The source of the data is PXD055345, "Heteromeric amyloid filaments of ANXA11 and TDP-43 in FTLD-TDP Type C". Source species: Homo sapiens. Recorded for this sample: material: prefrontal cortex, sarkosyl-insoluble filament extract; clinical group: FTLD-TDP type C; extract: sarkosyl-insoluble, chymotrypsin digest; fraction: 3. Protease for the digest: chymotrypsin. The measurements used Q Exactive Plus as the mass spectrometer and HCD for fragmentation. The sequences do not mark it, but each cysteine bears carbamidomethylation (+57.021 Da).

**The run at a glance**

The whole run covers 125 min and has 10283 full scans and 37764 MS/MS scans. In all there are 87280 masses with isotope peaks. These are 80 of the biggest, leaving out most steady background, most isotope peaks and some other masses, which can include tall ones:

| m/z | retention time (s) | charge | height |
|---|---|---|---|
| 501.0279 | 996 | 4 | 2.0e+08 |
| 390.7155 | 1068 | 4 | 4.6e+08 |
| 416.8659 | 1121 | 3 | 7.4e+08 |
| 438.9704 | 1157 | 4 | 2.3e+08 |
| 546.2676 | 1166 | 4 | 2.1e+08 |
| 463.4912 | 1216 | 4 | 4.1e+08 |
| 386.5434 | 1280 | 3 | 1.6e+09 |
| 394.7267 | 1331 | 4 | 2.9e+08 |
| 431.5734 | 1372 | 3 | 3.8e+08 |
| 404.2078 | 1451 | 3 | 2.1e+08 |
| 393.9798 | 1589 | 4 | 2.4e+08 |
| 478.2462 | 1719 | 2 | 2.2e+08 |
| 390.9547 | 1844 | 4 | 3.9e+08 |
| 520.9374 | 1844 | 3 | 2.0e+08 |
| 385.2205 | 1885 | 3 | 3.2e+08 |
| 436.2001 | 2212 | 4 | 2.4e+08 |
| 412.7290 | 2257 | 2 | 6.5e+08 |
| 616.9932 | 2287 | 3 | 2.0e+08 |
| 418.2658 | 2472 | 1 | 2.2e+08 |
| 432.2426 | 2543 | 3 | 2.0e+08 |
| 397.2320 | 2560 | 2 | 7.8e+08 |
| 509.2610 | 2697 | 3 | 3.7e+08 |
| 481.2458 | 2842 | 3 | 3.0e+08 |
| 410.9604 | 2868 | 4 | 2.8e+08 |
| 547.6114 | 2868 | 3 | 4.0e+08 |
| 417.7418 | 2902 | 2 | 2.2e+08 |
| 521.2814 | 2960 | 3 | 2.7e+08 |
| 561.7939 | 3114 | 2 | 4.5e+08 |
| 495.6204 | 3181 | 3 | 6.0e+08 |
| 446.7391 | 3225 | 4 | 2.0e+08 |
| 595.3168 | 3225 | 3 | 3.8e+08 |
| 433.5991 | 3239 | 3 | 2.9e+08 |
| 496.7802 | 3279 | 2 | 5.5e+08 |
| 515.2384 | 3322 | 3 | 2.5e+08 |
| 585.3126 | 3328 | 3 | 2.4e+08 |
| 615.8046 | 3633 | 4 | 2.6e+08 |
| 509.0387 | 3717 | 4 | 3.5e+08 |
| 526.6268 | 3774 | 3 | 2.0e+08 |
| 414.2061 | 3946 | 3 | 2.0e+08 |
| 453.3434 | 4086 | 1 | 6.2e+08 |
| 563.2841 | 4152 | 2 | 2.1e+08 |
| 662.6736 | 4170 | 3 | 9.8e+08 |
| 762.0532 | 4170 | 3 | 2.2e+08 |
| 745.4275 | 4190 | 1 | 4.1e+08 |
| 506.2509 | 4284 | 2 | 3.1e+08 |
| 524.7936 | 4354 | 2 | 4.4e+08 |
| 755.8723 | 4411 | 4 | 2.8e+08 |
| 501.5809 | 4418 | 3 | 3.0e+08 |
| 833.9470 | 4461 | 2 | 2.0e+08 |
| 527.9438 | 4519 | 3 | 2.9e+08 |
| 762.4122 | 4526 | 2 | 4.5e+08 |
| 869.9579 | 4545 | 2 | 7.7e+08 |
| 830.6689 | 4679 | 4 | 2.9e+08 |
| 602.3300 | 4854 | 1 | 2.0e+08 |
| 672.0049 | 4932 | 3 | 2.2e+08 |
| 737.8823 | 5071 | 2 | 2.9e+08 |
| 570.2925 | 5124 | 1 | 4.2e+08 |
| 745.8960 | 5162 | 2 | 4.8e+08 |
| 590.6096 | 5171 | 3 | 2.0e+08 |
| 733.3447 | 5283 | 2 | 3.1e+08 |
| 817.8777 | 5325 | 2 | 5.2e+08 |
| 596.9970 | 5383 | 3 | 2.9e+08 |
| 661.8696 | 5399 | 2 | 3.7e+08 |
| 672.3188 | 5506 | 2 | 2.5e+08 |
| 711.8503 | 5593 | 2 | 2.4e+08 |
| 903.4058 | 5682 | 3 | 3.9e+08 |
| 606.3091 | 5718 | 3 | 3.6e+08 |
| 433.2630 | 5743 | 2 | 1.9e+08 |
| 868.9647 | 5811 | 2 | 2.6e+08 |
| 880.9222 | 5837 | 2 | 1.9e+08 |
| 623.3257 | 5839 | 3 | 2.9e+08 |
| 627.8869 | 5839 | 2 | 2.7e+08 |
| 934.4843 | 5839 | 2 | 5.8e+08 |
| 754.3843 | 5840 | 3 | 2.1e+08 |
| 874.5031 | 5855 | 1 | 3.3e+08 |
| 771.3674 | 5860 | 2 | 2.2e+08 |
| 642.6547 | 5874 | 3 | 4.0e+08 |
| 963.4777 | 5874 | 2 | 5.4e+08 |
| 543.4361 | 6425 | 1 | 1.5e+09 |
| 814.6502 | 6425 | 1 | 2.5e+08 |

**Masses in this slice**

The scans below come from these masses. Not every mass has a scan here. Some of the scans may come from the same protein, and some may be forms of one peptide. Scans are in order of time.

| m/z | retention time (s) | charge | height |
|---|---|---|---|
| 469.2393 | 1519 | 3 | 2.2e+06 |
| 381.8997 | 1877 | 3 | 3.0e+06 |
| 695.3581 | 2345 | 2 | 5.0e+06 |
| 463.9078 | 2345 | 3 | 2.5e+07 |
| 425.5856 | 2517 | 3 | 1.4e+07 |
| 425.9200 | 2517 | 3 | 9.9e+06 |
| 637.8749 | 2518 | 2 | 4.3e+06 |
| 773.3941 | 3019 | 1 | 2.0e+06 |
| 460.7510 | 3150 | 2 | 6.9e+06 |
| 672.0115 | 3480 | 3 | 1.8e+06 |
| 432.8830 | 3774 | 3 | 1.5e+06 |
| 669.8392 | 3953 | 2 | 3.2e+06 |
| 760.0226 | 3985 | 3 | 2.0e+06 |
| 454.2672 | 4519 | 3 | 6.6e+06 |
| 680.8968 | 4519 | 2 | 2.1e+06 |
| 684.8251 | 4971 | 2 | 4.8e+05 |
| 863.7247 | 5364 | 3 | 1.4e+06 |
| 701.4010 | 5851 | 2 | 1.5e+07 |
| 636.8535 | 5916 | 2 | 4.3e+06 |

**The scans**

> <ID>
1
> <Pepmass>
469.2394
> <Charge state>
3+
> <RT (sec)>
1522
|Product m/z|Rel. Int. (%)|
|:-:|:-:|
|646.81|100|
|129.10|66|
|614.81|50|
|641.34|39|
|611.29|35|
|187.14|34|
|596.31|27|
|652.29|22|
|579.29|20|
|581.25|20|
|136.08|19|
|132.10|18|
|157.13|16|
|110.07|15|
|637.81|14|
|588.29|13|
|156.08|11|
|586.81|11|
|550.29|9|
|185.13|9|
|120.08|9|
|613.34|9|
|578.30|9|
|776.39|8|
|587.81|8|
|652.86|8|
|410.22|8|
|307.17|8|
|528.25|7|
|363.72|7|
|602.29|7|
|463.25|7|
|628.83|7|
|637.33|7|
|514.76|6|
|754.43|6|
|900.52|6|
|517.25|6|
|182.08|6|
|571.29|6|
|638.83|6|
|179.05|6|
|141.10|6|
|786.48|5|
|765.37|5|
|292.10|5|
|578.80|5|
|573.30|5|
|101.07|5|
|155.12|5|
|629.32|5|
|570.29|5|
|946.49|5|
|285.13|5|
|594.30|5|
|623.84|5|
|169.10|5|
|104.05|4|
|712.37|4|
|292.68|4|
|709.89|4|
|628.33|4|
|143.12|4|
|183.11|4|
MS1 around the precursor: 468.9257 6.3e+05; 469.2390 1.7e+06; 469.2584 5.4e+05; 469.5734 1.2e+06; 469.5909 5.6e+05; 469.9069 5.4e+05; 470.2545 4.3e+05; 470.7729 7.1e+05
What each peak is:
581.25 y4
652.29 y5
765.37 y6
611.29 y10^2+
646.81 y11^2+
185.13 b2
641.34 b6
754.43 b7
571.29 b10^2+
588.29 y5-CH4SO
579.29 y10-CH4SO^2+
602.29 y10-H2O^2+
614.81 y11-CH4SO^2+
637.81 y11-H2O^2+
157.13 a2
613.34 a6
104.05 imm. M
Best candidate: IANRGEIACRVM[Oxidation]
How sure: very high

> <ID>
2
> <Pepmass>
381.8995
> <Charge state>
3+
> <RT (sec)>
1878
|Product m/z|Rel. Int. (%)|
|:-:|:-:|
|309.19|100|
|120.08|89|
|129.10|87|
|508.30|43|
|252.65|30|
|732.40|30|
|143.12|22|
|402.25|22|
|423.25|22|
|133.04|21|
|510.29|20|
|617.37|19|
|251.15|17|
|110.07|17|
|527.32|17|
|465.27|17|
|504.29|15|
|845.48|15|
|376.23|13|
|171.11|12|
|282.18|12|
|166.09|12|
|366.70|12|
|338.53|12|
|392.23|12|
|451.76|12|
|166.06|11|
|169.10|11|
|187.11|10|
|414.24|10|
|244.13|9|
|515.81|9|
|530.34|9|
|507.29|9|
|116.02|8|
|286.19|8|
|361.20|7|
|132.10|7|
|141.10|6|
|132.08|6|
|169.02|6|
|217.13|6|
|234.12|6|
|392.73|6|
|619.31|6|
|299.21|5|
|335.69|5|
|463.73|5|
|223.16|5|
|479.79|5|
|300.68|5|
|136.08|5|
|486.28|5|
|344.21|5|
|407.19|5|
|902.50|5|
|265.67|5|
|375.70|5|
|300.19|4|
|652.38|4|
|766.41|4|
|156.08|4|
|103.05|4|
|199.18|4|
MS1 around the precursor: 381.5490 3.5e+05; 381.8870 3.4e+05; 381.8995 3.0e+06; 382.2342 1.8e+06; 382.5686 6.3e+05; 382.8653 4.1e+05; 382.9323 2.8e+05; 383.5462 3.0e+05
What each peak is:
132.10 y1
402.25 y3
530.34 y4
265.67 y4^2+
617.37 y5
309.19 y5^2+
732.40 y6
366.70 y6^2+
845.48 y7
423.25 y7^2+
479.79 y8^2+
508.30 y9^2+
299.21 b3
527.32 b5
300.19 y5-H2O^2+
300.68 y5-NH3^2+
414.24 y7-H2O^2+
169.10 b2-NH3
282.18 b3-NH3
141.10 b3-H2O^2+
510.29 b5-NH3
376.23 precursor-NH3^3+
143.12 GL-CO internal
171.11 GL internal
486.28 SKRN internal
Best candidate: KGLLDSKRNL
How sure: very high

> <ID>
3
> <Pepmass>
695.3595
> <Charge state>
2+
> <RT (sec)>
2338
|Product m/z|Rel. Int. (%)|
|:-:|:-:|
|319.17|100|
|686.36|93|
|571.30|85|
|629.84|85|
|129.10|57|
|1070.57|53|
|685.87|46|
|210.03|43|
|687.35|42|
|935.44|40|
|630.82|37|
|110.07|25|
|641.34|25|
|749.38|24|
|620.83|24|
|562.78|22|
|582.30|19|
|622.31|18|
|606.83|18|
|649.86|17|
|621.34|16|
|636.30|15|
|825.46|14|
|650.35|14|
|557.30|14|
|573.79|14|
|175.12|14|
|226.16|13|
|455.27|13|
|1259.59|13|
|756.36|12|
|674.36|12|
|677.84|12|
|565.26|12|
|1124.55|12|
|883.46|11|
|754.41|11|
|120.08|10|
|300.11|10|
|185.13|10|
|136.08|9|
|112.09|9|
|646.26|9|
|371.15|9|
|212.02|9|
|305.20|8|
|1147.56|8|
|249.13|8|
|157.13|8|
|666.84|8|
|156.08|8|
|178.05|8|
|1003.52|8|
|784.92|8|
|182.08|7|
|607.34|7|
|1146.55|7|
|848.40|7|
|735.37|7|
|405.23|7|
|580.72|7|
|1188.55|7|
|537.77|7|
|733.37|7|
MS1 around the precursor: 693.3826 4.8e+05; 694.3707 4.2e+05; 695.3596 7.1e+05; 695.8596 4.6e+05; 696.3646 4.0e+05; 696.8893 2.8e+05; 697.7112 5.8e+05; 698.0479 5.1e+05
Against scan 1, the neutral mass is about 15.99 Da lighter. Shared peaks include that scan's b2, b6, b7 and b10^2+. Shifted by that mass: scan 1's y4 to 565.26, y5 to 636.30, y6 to 749.38.
What each peak is:
249.13 y2
405.23 y3
565.26 y4
636.30 y5
749.38 y6
935.44 y8
185.13 b2
455.27 b4
641.34 b6
754.41 b7
825.46 b8
571.30 b10^2+
620.83 b11^2+
537.77 y9-NH3^2+
1188.55 y10-NH3
1259.59 y11-NH3
1124.55 b10-NH3
562.78 b10-NH3^2+
157.13 a2
686.36 precursor-H2O^2+
112.09 imm. R-NH3
Best candidate: IANRGEIACRVM
How sure: very high

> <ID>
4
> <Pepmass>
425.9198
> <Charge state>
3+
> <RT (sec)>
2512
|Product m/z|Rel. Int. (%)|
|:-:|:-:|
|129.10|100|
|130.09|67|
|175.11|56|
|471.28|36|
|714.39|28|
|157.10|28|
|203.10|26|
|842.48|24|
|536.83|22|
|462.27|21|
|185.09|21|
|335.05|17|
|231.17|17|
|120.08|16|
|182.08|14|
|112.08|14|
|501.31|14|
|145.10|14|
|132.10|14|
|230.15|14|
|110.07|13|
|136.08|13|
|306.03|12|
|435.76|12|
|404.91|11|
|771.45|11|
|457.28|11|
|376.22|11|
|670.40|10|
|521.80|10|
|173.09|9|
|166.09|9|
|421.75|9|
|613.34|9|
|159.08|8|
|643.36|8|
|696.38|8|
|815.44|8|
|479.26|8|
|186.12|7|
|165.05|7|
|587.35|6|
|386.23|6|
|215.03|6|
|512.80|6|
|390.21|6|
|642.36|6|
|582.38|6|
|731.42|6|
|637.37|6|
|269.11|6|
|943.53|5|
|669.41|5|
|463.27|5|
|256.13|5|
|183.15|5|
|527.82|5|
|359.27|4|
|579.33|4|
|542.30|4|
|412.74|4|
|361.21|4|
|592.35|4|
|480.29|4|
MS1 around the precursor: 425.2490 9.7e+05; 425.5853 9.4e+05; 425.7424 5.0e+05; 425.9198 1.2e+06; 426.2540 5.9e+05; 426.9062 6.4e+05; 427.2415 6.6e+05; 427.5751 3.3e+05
What each peak is:
132.10 y1
231.17 y2
359.27 y3
501.31 y9^2+
536.83 y10^2+
587.35 y11^2+
203.10 b2
815.44 b8
527.82 y10-H2O^2+
185.09 b2-H2O
256.13 b3-H2O
175.11 a2
Best candidate: TTATGRNITKVL as its M+1 isotope
How sure: very high

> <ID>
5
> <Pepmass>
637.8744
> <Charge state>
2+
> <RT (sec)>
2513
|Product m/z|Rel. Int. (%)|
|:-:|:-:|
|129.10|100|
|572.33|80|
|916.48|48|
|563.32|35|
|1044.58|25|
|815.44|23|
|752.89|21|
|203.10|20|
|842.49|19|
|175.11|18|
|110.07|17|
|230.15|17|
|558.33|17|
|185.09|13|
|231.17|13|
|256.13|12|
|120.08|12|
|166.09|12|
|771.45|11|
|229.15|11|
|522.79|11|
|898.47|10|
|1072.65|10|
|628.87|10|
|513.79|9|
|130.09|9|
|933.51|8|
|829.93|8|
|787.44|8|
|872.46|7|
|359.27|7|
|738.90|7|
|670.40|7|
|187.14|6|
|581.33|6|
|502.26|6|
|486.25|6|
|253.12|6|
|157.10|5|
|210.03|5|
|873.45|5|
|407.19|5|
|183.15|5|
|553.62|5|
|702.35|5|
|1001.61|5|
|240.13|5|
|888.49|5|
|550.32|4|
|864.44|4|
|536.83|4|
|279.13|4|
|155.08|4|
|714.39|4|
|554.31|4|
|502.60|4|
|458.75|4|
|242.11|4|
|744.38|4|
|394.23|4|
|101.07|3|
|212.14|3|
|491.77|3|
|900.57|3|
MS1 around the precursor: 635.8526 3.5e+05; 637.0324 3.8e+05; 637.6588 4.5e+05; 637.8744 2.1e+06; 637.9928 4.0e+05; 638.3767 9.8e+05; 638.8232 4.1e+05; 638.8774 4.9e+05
What each peak is:
231.17 y2
359.27 y3
900.57 y8
1001.61 y9
1072.65 y10
536.83 y10^2+
203.10 b2
702.35 b7
815.44 b8
916.48 b9
458.75 b9^2+
1044.58 b10
522.79 b10^2+
572.33 b11^2+
185.09 b2-H2O
256.13 b3-H2O
898.47 b9-H2O
513.79 b10-H2O^2+
563.32 b11-H2O^2+
175.11 a2
787.44 a8
888.49 a9
628.87 precursor-H2O^2+
212.14 TK-H2O internal
230.15 TK internal
Best candidate: TTATGRNITKVL
How sure: very high

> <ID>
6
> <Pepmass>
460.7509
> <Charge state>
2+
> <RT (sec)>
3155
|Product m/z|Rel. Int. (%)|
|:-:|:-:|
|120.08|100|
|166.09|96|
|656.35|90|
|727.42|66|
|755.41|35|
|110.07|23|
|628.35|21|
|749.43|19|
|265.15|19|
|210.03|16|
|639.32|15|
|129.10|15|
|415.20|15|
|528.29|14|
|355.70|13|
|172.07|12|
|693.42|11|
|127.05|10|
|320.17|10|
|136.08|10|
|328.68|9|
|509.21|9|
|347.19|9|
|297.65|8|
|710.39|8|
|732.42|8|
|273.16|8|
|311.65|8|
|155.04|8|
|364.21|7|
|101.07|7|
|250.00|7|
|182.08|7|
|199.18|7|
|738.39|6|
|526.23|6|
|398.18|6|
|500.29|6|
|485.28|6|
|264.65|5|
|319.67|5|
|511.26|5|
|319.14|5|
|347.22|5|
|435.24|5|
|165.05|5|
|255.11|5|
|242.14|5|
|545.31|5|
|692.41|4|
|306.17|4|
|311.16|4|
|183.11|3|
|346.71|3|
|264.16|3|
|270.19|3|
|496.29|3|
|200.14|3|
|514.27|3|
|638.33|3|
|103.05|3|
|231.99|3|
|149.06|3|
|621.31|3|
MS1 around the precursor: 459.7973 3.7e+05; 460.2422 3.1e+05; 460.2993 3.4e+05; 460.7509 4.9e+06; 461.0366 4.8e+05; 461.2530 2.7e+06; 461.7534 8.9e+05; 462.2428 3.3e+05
What each peak is:
166.09 y1
265.15 y2
749.43 y6
172.07 b2
415.20 b4
528.29 b5
264.65 b5^2+
656.35 b6
328.68 b6^2+
755.41 b7
155.04 b2-NH3
398.18 b4-NH3
511.26 b5-NH3
638.33 b6-H2O
639.32 b6-NH3
319.67 b6-H2O^2+
320.17 b6-NH3^2+
738.39 b7-NH3
500.29 a5
628.35 a6
727.42 a7
270.19 RI internal
485.28 SRIQ internal
101.07 imm. Q
120.08 imm. F
Best candidate: GNSRIQVF
How sure: very high

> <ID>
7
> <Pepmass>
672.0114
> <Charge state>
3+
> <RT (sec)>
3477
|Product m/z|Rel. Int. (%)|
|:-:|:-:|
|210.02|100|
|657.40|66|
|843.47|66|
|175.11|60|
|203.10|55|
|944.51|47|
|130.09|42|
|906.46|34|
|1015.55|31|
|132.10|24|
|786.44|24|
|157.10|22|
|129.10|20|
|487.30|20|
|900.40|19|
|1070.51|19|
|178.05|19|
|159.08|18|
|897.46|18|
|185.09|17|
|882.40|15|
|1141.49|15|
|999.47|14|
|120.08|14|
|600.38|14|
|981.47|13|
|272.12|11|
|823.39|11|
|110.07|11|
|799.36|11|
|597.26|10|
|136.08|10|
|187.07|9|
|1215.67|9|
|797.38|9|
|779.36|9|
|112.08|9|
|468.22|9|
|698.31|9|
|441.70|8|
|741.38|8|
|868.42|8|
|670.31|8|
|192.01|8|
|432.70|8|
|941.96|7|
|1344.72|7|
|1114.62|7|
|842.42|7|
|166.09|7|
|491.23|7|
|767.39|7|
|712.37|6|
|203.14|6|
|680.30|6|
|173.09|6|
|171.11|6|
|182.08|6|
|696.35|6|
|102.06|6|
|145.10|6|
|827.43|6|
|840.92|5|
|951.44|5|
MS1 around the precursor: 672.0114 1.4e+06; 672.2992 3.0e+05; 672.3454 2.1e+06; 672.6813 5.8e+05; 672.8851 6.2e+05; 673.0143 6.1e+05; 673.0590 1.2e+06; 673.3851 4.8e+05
What each peak is:
132.10 y1
203.14 y2
487.30 y4
600.38 y5
657.40 y6
786.44 y7
843.47 y8
944.51 y9
1015.55 y10
1114.62 y11
1215.67 y12
1344.72 y13
741.38 y14^2+
827.43 y16^2+
203.10 b2
670.31 b7
799.36 b8
900.40 b9
999.47 b10
1070.51 b11
842.42 b17^2+
941.96 b19^2+
185.09 b2-H2O
272.12 b3-H2O
441.70 b9-H2O^2+
981.47 b10-H2O
491.23 b10-H2O^2+
175.11 a2
145.10 AT-CO internal
159.08 SA internal
171.11 VA internal
173.09 AT internal
187.07 GE internal
102.06 imm. E
110.07 imm. H
Best candidate: TTSATAHETVATGEGLRQAL
How sure: very high

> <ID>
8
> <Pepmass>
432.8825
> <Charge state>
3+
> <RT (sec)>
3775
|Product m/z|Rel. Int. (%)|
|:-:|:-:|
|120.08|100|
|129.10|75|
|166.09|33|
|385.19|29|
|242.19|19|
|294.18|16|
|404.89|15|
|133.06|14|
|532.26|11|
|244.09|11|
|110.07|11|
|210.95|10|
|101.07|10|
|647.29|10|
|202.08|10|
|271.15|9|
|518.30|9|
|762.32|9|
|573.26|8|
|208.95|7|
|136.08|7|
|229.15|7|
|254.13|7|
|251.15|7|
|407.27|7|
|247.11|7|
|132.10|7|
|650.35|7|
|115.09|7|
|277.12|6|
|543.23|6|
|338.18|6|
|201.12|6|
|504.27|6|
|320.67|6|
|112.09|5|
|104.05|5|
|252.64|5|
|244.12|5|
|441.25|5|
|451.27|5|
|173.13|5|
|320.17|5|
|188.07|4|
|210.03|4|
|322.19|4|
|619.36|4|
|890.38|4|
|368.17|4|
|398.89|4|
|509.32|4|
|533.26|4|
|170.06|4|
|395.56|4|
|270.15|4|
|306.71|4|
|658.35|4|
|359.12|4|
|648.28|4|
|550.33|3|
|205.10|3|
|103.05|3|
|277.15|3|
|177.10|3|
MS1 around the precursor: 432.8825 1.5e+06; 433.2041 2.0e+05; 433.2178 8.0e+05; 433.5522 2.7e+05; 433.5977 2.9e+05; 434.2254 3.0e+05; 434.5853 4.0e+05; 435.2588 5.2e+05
What each peak is:
166.09 y1
294.18 y2
407.27 y3
650.35 y5
271.15 b2
385.19 b3
532.26 b4
647.29 b5
762.32 b6
890.38 b7
277.15 y2-NH3
518.30 y4-NH3
254.13 b2-NH3
368.17 b3-NH3
504.27 a4
244.09 DQ internal
359.12 DDQ internal
101.07 imm. Q
112.09 imm. R-NH3
120.08 imm. F
Best candidate: NRNFDDQLKF
How sure: very high

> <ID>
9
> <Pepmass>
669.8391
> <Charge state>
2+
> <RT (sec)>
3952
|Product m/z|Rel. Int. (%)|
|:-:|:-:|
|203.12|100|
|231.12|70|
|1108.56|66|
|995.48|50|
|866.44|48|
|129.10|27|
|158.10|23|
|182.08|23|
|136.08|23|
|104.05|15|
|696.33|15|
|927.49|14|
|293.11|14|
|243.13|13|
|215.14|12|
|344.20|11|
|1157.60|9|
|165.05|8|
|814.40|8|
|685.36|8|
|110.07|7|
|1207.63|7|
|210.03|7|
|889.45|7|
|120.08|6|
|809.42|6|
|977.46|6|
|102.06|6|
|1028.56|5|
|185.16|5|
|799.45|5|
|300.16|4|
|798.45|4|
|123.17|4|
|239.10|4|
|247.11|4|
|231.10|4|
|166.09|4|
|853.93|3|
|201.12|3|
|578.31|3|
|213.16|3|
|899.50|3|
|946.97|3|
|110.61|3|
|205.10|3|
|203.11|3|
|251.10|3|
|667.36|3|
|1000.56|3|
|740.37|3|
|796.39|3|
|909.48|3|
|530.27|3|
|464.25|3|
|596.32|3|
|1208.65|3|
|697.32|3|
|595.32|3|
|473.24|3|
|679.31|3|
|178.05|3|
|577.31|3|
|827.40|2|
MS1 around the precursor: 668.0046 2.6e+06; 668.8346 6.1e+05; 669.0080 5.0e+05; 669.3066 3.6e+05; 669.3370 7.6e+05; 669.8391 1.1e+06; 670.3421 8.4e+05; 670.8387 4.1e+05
What each peak is:
182.08 y1
696.33 y5
809.42 y6
866.44 y7
995.48 y8
1108.56 y9
1207.63 y10
231.12 b2
344.20 b3
473.24 b4
530.27 b5
799.45 b7
464.25 b8^2+
1028.56 b9
1157.60 b10
293.11 y2-H2O
679.31 y5-NH3
977.46 y8-H2O
203.12 a2
1000.56 a9
185.16 VI-CO internal
213.16 VI internal
215.14 IE-CO internal
231.10 TE internal
243.13 IE internal
300.16 IEG internal
102.06 imm. E
104.05 imm. M
136.08 imm. Y
Best candidate: MVIEGIRQTEY
How sure: very high

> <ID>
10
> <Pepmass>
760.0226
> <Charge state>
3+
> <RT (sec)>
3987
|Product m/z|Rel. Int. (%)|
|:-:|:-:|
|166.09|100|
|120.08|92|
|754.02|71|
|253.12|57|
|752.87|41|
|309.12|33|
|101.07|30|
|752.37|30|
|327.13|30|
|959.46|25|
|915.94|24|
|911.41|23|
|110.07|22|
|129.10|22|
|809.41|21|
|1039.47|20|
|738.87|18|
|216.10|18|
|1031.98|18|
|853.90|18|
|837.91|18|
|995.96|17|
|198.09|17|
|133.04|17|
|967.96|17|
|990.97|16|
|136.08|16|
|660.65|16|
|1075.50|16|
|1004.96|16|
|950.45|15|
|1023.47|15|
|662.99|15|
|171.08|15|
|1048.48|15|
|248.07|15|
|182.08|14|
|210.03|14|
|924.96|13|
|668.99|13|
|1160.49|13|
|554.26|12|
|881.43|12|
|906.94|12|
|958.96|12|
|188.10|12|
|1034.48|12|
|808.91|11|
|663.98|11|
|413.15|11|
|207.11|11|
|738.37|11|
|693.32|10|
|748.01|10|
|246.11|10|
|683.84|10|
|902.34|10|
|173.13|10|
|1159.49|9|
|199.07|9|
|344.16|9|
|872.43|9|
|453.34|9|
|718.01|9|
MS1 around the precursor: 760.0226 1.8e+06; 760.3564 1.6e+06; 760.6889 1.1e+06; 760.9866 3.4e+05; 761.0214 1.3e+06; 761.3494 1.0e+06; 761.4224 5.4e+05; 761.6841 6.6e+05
What each peak is:
166.09 y1
253.12 y2
413.15 y3
853.90 y15^2+
911.41 y16^2+
967.96 y17^2+
1031.98 y18^2+
1075.50 y19^2+
216.10 b2
344.16 b3
958.96 y17-H2O^2+
1023.47 y18-NH3^2+
198.09 b2-H2O
199.07 b2-NH3
327.13 b3-NH3
554.26 b5-H2O
683.84 b12-H2O^2+
752.37 b13-H2O^2+
752.87 b13-NH3^2+
808.91 b14-H2O^2+
809.41 b14-NH3^2+
837.91 b15-NH3^2+
881.43 b16-NH3^2+
1004.96 b18-NH3^2+
1048.48 b19-NH3^2+
101.07 a1
188.10 a2
754.02 precursor-H2O^3+
248.07 SC internal
110.07 imm. H
120.08 imm. F
133.04 imm. C(cam)
959.46 y17-H2O^2+ iso1
Best candidate: QSQLDTLRQGQEHIGSSCSF
How sure: high

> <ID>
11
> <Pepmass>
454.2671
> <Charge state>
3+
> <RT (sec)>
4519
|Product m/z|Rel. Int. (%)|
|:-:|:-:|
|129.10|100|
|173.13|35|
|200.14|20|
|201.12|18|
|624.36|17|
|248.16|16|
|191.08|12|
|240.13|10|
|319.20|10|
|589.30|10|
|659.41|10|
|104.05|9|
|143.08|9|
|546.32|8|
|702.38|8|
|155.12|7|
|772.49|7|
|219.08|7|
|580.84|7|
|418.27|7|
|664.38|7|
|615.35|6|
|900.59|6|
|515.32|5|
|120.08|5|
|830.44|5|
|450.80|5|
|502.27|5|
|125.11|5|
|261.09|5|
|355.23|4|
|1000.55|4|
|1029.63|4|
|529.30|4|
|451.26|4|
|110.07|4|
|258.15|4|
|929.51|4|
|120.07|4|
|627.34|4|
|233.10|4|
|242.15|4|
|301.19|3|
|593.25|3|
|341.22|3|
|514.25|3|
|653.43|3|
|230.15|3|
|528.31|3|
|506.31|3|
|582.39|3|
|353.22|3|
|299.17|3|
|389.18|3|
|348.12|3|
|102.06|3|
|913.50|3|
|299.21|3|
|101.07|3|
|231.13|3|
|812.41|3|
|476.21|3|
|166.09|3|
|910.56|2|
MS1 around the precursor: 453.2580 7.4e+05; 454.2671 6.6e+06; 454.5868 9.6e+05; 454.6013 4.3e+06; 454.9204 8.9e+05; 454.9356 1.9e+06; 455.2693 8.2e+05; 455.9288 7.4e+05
What each peak is:
120.07 y1
248.16 y2
319.20 y3
418.27 y4
546.32 y5
659.41 y6
772.49 y7
900.59 y8
450.80 y8^2+
1029.63 y9
515.32 y9^2+
580.84 y10^2+
624.36 y11^2+
201.12 b2
589.30 b5
702.38 b6
102.06 y1-H2O
230.15 y2-H2O
231.13 y2-NH3
301.19 y3-H2O
528.31 y5-H2O
529.30 y5-NH3
506.31 y9-H2O^2+
615.35 y11-H2O^2+
173.13 a2
191.08 SM-CO internal
200.14 AK internal
219.08 SM internal
233.10 ME-CO internal
240.13 EK-H2O internal
242.15 IQ internal
258.15 EK internal
261.09 ME internal
299.17 QVA internal
299.21 VAK internal
341.22 IQV internal
348.12 SME internal
355.23 IIQ internal
389.18 MEK internal
476.21 SMEK internal
502.27 MEKI internal
101.07 imm. Q
104.05 imm. M
Best candidate: LSMEKIIQVAKT
How sure: very high

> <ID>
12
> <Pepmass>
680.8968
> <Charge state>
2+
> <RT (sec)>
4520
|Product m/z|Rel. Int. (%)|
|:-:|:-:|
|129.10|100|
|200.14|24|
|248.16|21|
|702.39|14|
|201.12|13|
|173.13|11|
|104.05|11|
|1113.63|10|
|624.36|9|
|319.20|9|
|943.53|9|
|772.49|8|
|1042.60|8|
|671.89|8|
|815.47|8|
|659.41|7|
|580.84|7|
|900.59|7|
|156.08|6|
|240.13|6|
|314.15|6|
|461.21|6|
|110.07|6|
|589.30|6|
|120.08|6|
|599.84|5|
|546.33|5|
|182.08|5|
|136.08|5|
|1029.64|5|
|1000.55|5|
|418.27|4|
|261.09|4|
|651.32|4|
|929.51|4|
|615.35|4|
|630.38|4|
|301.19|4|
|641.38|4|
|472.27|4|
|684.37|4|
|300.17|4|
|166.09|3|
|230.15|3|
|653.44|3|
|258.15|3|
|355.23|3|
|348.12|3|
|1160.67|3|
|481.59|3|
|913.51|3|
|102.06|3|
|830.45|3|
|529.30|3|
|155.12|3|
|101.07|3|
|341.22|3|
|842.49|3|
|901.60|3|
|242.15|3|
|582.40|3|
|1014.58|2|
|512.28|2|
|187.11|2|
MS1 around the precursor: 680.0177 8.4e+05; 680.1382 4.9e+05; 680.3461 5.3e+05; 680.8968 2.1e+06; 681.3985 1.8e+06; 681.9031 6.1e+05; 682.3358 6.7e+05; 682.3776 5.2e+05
The same neutral mass as scan 11, at another charge and at about the same time. Recurring here: scan 11's y3, y4, y5, y6, y7, y8, y10^2+ and y11^2+.
What each peak is:
248.16 y2
319.20 y3
418.27 y4
546.33 y5
659.41 y6
772.49 y7
900.59 y8
1160.67 y10
580.84 y10^2+
624.36 y11^2+
201.12 b2
461.21 b4
589.30 b5
702.39 b6
815.47 b7
943.53 b8
472.27 b8^2+
1042.60 b9
1113.63 b10
102.06 y1-H2O
230.15 y2-H2O
301.19 y3-H2O
529.30 y5-NH3
615.35 y11-H2O^2+
314.15 b3-H2O
684.37 b6-H2O
173.13 a2
671.89 precursor-H2O^2+
200.14 AK internal
240.13 EK-H2O internal
242.15 IQ internal
258.15 EK internal
261.09 ME internal
341.22 IQV internal
348.12 SME internal
355.23 IIQ internal
101.07 imm. Q
104.05 imm. M
Best candidate: LSMEKIIQVAKT
How sure: very high

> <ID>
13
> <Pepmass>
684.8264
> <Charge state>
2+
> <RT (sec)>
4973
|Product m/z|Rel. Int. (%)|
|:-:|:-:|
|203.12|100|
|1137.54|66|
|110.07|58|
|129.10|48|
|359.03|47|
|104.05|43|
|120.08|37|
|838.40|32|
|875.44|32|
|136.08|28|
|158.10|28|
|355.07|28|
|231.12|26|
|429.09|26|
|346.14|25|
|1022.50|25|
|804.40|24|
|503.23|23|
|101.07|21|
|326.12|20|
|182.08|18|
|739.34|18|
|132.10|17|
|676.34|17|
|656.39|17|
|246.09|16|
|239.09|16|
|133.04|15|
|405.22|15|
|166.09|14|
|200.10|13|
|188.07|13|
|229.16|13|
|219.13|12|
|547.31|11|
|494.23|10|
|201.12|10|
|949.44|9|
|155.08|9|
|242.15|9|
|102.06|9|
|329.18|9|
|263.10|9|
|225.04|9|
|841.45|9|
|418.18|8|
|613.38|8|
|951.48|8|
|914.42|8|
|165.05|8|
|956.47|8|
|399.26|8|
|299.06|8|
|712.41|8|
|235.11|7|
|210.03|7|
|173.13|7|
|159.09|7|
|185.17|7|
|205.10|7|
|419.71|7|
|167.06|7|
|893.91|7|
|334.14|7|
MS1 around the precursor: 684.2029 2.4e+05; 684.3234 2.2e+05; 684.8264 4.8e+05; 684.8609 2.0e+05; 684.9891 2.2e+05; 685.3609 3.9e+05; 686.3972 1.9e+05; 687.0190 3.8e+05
What each peak is:
132.10 y1
547.31 y4
676.34 y5
804.40 y6
875.44 y7
1022.50 y8
1137.54 y9
231.12 b2
346.14 b3
203.12 a2
334.14 DFA internal
101.07 imm. Q
102.06 imm. E
104.05 imm. M
120.08 imm. F
Best candidate: MVDFAQERQML as its M+1 isotope
How sure: very high

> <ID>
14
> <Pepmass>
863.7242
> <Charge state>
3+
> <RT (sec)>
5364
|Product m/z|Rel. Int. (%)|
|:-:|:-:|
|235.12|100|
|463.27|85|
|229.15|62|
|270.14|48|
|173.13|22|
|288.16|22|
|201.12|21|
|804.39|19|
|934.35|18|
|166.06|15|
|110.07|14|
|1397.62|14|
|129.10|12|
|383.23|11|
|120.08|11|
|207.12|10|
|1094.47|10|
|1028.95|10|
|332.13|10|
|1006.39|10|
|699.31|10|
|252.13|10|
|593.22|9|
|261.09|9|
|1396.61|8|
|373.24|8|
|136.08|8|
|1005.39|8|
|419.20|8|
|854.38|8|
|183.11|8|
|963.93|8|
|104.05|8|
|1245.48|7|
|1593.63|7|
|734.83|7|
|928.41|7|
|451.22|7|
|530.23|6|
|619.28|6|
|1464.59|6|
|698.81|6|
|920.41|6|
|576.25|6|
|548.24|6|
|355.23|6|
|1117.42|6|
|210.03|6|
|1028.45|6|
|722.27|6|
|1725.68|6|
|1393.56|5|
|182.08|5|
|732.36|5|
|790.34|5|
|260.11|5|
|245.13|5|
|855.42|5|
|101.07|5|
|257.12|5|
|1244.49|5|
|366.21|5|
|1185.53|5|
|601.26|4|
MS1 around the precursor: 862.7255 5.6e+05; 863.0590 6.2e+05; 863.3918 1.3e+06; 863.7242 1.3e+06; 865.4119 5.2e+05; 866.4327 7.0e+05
What each peak is:
229.15 y2
366.21 y3
463.27 y4
804.39 y7
1396.61 y13
698.81 y13^2+
963.93 y18^2+
1028.45 y19^2+
201.12 b2
288.16 b3
732.36 b7
790.34 y15-NH3^2+
183.11 b2-H2O
270.14 b3-H2O
383.23 b4-H2O
173.13 a2
207.12 PH-CO internal
235.12 PH internal
245.13 LM internal
260.11 MQ internal
261.09 ME internal
332.13 MEA internal
419.20 SSLM internal
101.07 imm. Q
104.05 imm. M
110.07 imm. H
699.31 y13^2+ iso1
1028.95 y19^2+ iso1
1397.62 y13 iso1
Best candidate: ISSLMEAMQQ[Deamidated]APDGAHDPEDPHPL as its M+2 isotope
How sure: low
Close rivals: ISSLMEAMQ[Deamidated]QAPDGAHDPEDPHPL as its M+2 isotope (very low)

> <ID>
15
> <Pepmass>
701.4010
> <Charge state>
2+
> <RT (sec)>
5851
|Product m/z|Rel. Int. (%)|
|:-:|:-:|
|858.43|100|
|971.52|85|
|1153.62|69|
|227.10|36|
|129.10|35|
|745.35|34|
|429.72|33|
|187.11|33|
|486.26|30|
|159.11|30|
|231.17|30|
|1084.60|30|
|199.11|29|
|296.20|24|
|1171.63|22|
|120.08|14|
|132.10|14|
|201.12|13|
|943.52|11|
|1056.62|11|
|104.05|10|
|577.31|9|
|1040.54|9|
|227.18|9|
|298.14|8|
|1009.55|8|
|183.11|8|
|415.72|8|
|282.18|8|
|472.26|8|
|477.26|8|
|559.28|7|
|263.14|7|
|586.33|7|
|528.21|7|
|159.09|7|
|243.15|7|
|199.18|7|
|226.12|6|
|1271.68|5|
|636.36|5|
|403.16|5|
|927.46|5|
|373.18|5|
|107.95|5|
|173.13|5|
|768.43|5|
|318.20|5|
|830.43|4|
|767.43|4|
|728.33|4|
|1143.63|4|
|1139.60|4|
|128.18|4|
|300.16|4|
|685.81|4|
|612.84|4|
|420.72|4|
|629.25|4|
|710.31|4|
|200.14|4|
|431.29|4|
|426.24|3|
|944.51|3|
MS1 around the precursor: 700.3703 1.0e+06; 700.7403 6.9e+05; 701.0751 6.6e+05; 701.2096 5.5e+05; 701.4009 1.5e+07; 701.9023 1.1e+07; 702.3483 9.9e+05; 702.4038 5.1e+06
What each peak is:
132.10 y1
231.17 y2
318.20 y3
431.29 y4
559.28 b5
745.35 b7
373.18 b7^2+
858.43 b8
429.72 b8^2+
971.52 b9
486.26 b9^2+
1084.60 b10
1171.63 b11
586.33 b11^2+
420.72 b8-H2O^2+
477.26 b9-H2O^2+
1153.62 b11-H2O
577.31 b11-H2O^2+
943.52 a9
159.11 SV-CO internal
173.13 LS-CO internal
183.11 LS-H2O internal
187.11 SV internal
199.18 LL-CO internal
201.12 LS internal
227.18 LL internal
300.16 GEL internal
Best candidate: TARTEGELLLSVL
How sure: very high

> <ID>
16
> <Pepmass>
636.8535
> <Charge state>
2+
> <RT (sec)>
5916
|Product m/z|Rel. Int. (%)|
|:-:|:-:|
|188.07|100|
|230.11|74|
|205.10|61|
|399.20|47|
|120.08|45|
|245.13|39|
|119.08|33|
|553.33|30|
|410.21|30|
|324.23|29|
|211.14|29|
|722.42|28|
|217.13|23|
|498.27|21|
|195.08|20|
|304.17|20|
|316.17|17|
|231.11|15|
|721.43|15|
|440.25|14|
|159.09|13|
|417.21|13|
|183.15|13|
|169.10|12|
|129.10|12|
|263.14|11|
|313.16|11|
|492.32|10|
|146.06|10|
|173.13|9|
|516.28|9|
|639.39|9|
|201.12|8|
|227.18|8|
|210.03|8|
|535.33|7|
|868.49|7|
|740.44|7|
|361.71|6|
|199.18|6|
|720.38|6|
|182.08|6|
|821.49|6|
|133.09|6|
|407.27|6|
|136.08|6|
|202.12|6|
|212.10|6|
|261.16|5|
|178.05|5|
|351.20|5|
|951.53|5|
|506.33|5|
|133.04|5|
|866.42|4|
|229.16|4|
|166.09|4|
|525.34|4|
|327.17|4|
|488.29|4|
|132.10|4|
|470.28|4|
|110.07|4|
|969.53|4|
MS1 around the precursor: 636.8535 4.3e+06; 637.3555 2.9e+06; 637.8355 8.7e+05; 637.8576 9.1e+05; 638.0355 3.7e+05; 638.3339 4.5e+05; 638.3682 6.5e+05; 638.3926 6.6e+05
What each peak is:
205.10 y1
304.17 y2
720.38 y6
230.11 b2
327.17 b3
440.25 b4
553.33 b5
721.43 b7
868.49 b8
212.10 b2-H2O
535.33 b5-H2O
951.53 b9-H2O
202.12 a2
525.34 a5
316.17 PAF internal
324.23 PLL internal
417.21 PAFT internal
492.32 PLLPA internal
516.28 PAFTV internal
639.39 PLLPAF internal
120.08 imm. F
159.09 imm. W
Best candidate: TQPLLPAFTVW
How sure: very high

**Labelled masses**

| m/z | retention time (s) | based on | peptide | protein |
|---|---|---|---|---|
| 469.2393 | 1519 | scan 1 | IANRGEIACRVM[Oxidation] | MCCC1 |
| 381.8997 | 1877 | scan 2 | KGLLDSKRNL | ARHGAP35 |
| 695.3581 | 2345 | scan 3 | IANRGEIACRVM | MCCC1 |
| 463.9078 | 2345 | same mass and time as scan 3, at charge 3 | IANRGEIACRVM | MCCC1 |
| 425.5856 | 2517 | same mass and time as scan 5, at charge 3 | TTATGRNITKVL | MCCC1 |
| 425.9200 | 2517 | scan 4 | TTATGRNITKVL as its M+1 isotope | MCCC1 |
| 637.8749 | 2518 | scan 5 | TTATGRNITKVL | MCCC1 |
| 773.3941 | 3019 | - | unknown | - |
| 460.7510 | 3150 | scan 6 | GNSRIQVF | TRIM3 (or a close relative) |
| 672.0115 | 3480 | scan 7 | TTSATAHETVATGEGLRQAL | TRIM3 |
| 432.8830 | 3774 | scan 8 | NRNFDDQLKF | ARHGAP35 |
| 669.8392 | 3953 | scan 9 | MVIEGIRQTEY | FSD1 |
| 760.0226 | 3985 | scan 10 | QSQLDTLRQGQEHIGSSCSF | TRIM3 |
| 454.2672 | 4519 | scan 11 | LSMEKIIQVAKT | MCCC1 |
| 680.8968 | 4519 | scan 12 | LSMEKIIQVAKT | MCCC1 |
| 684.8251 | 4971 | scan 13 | MVDFAQERQML as its M+1 isotope | FSD1 |
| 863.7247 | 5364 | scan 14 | ISSLMEAMQQ[Deamidated]APDGAHDPEDPHPL as its M+2 isotope (uncertain) | TRIM3 |
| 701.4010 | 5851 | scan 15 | TARTEGELLLSVL | TRIM3 |
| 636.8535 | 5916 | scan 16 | TQPLLPAFTVW | FSD1 |

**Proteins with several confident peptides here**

- Scans 1, 3, 4, 5, 11 and 12: 3 peptides of Methylcrotonoyl-CoA carboxylase subunit alpha, mitochondrial (MCCC1, Q96RQ3). These scans cover residues 42-65 and 108-119 of its 725 residues.
- Scans 2 and 8: 2 peptides of Rho GTPase-activating protein 35 (ARHGAP35, Q9NRY4). These scans cover residues 171-180 and 756-765 of its 1499 residues.
- Scans 6, 7, 10, 14 and 15: 5 peptides of Tripartite motif-containing protein 3 (TRIM3, O75382). These scans cover residues 82-105, 235-254, 317-336, 391-403 and 689-696 of its 744 residues. 1 of the peptides could also come from a close relative.
- Scans 9, 13 and 16: 3 peptides of Fibronectin type III and SPRY domain-containing protein 1 (FSD1, Q9BTV5). These scans cover residues 146-156, 220-230 and 452-462 of its 496 residues.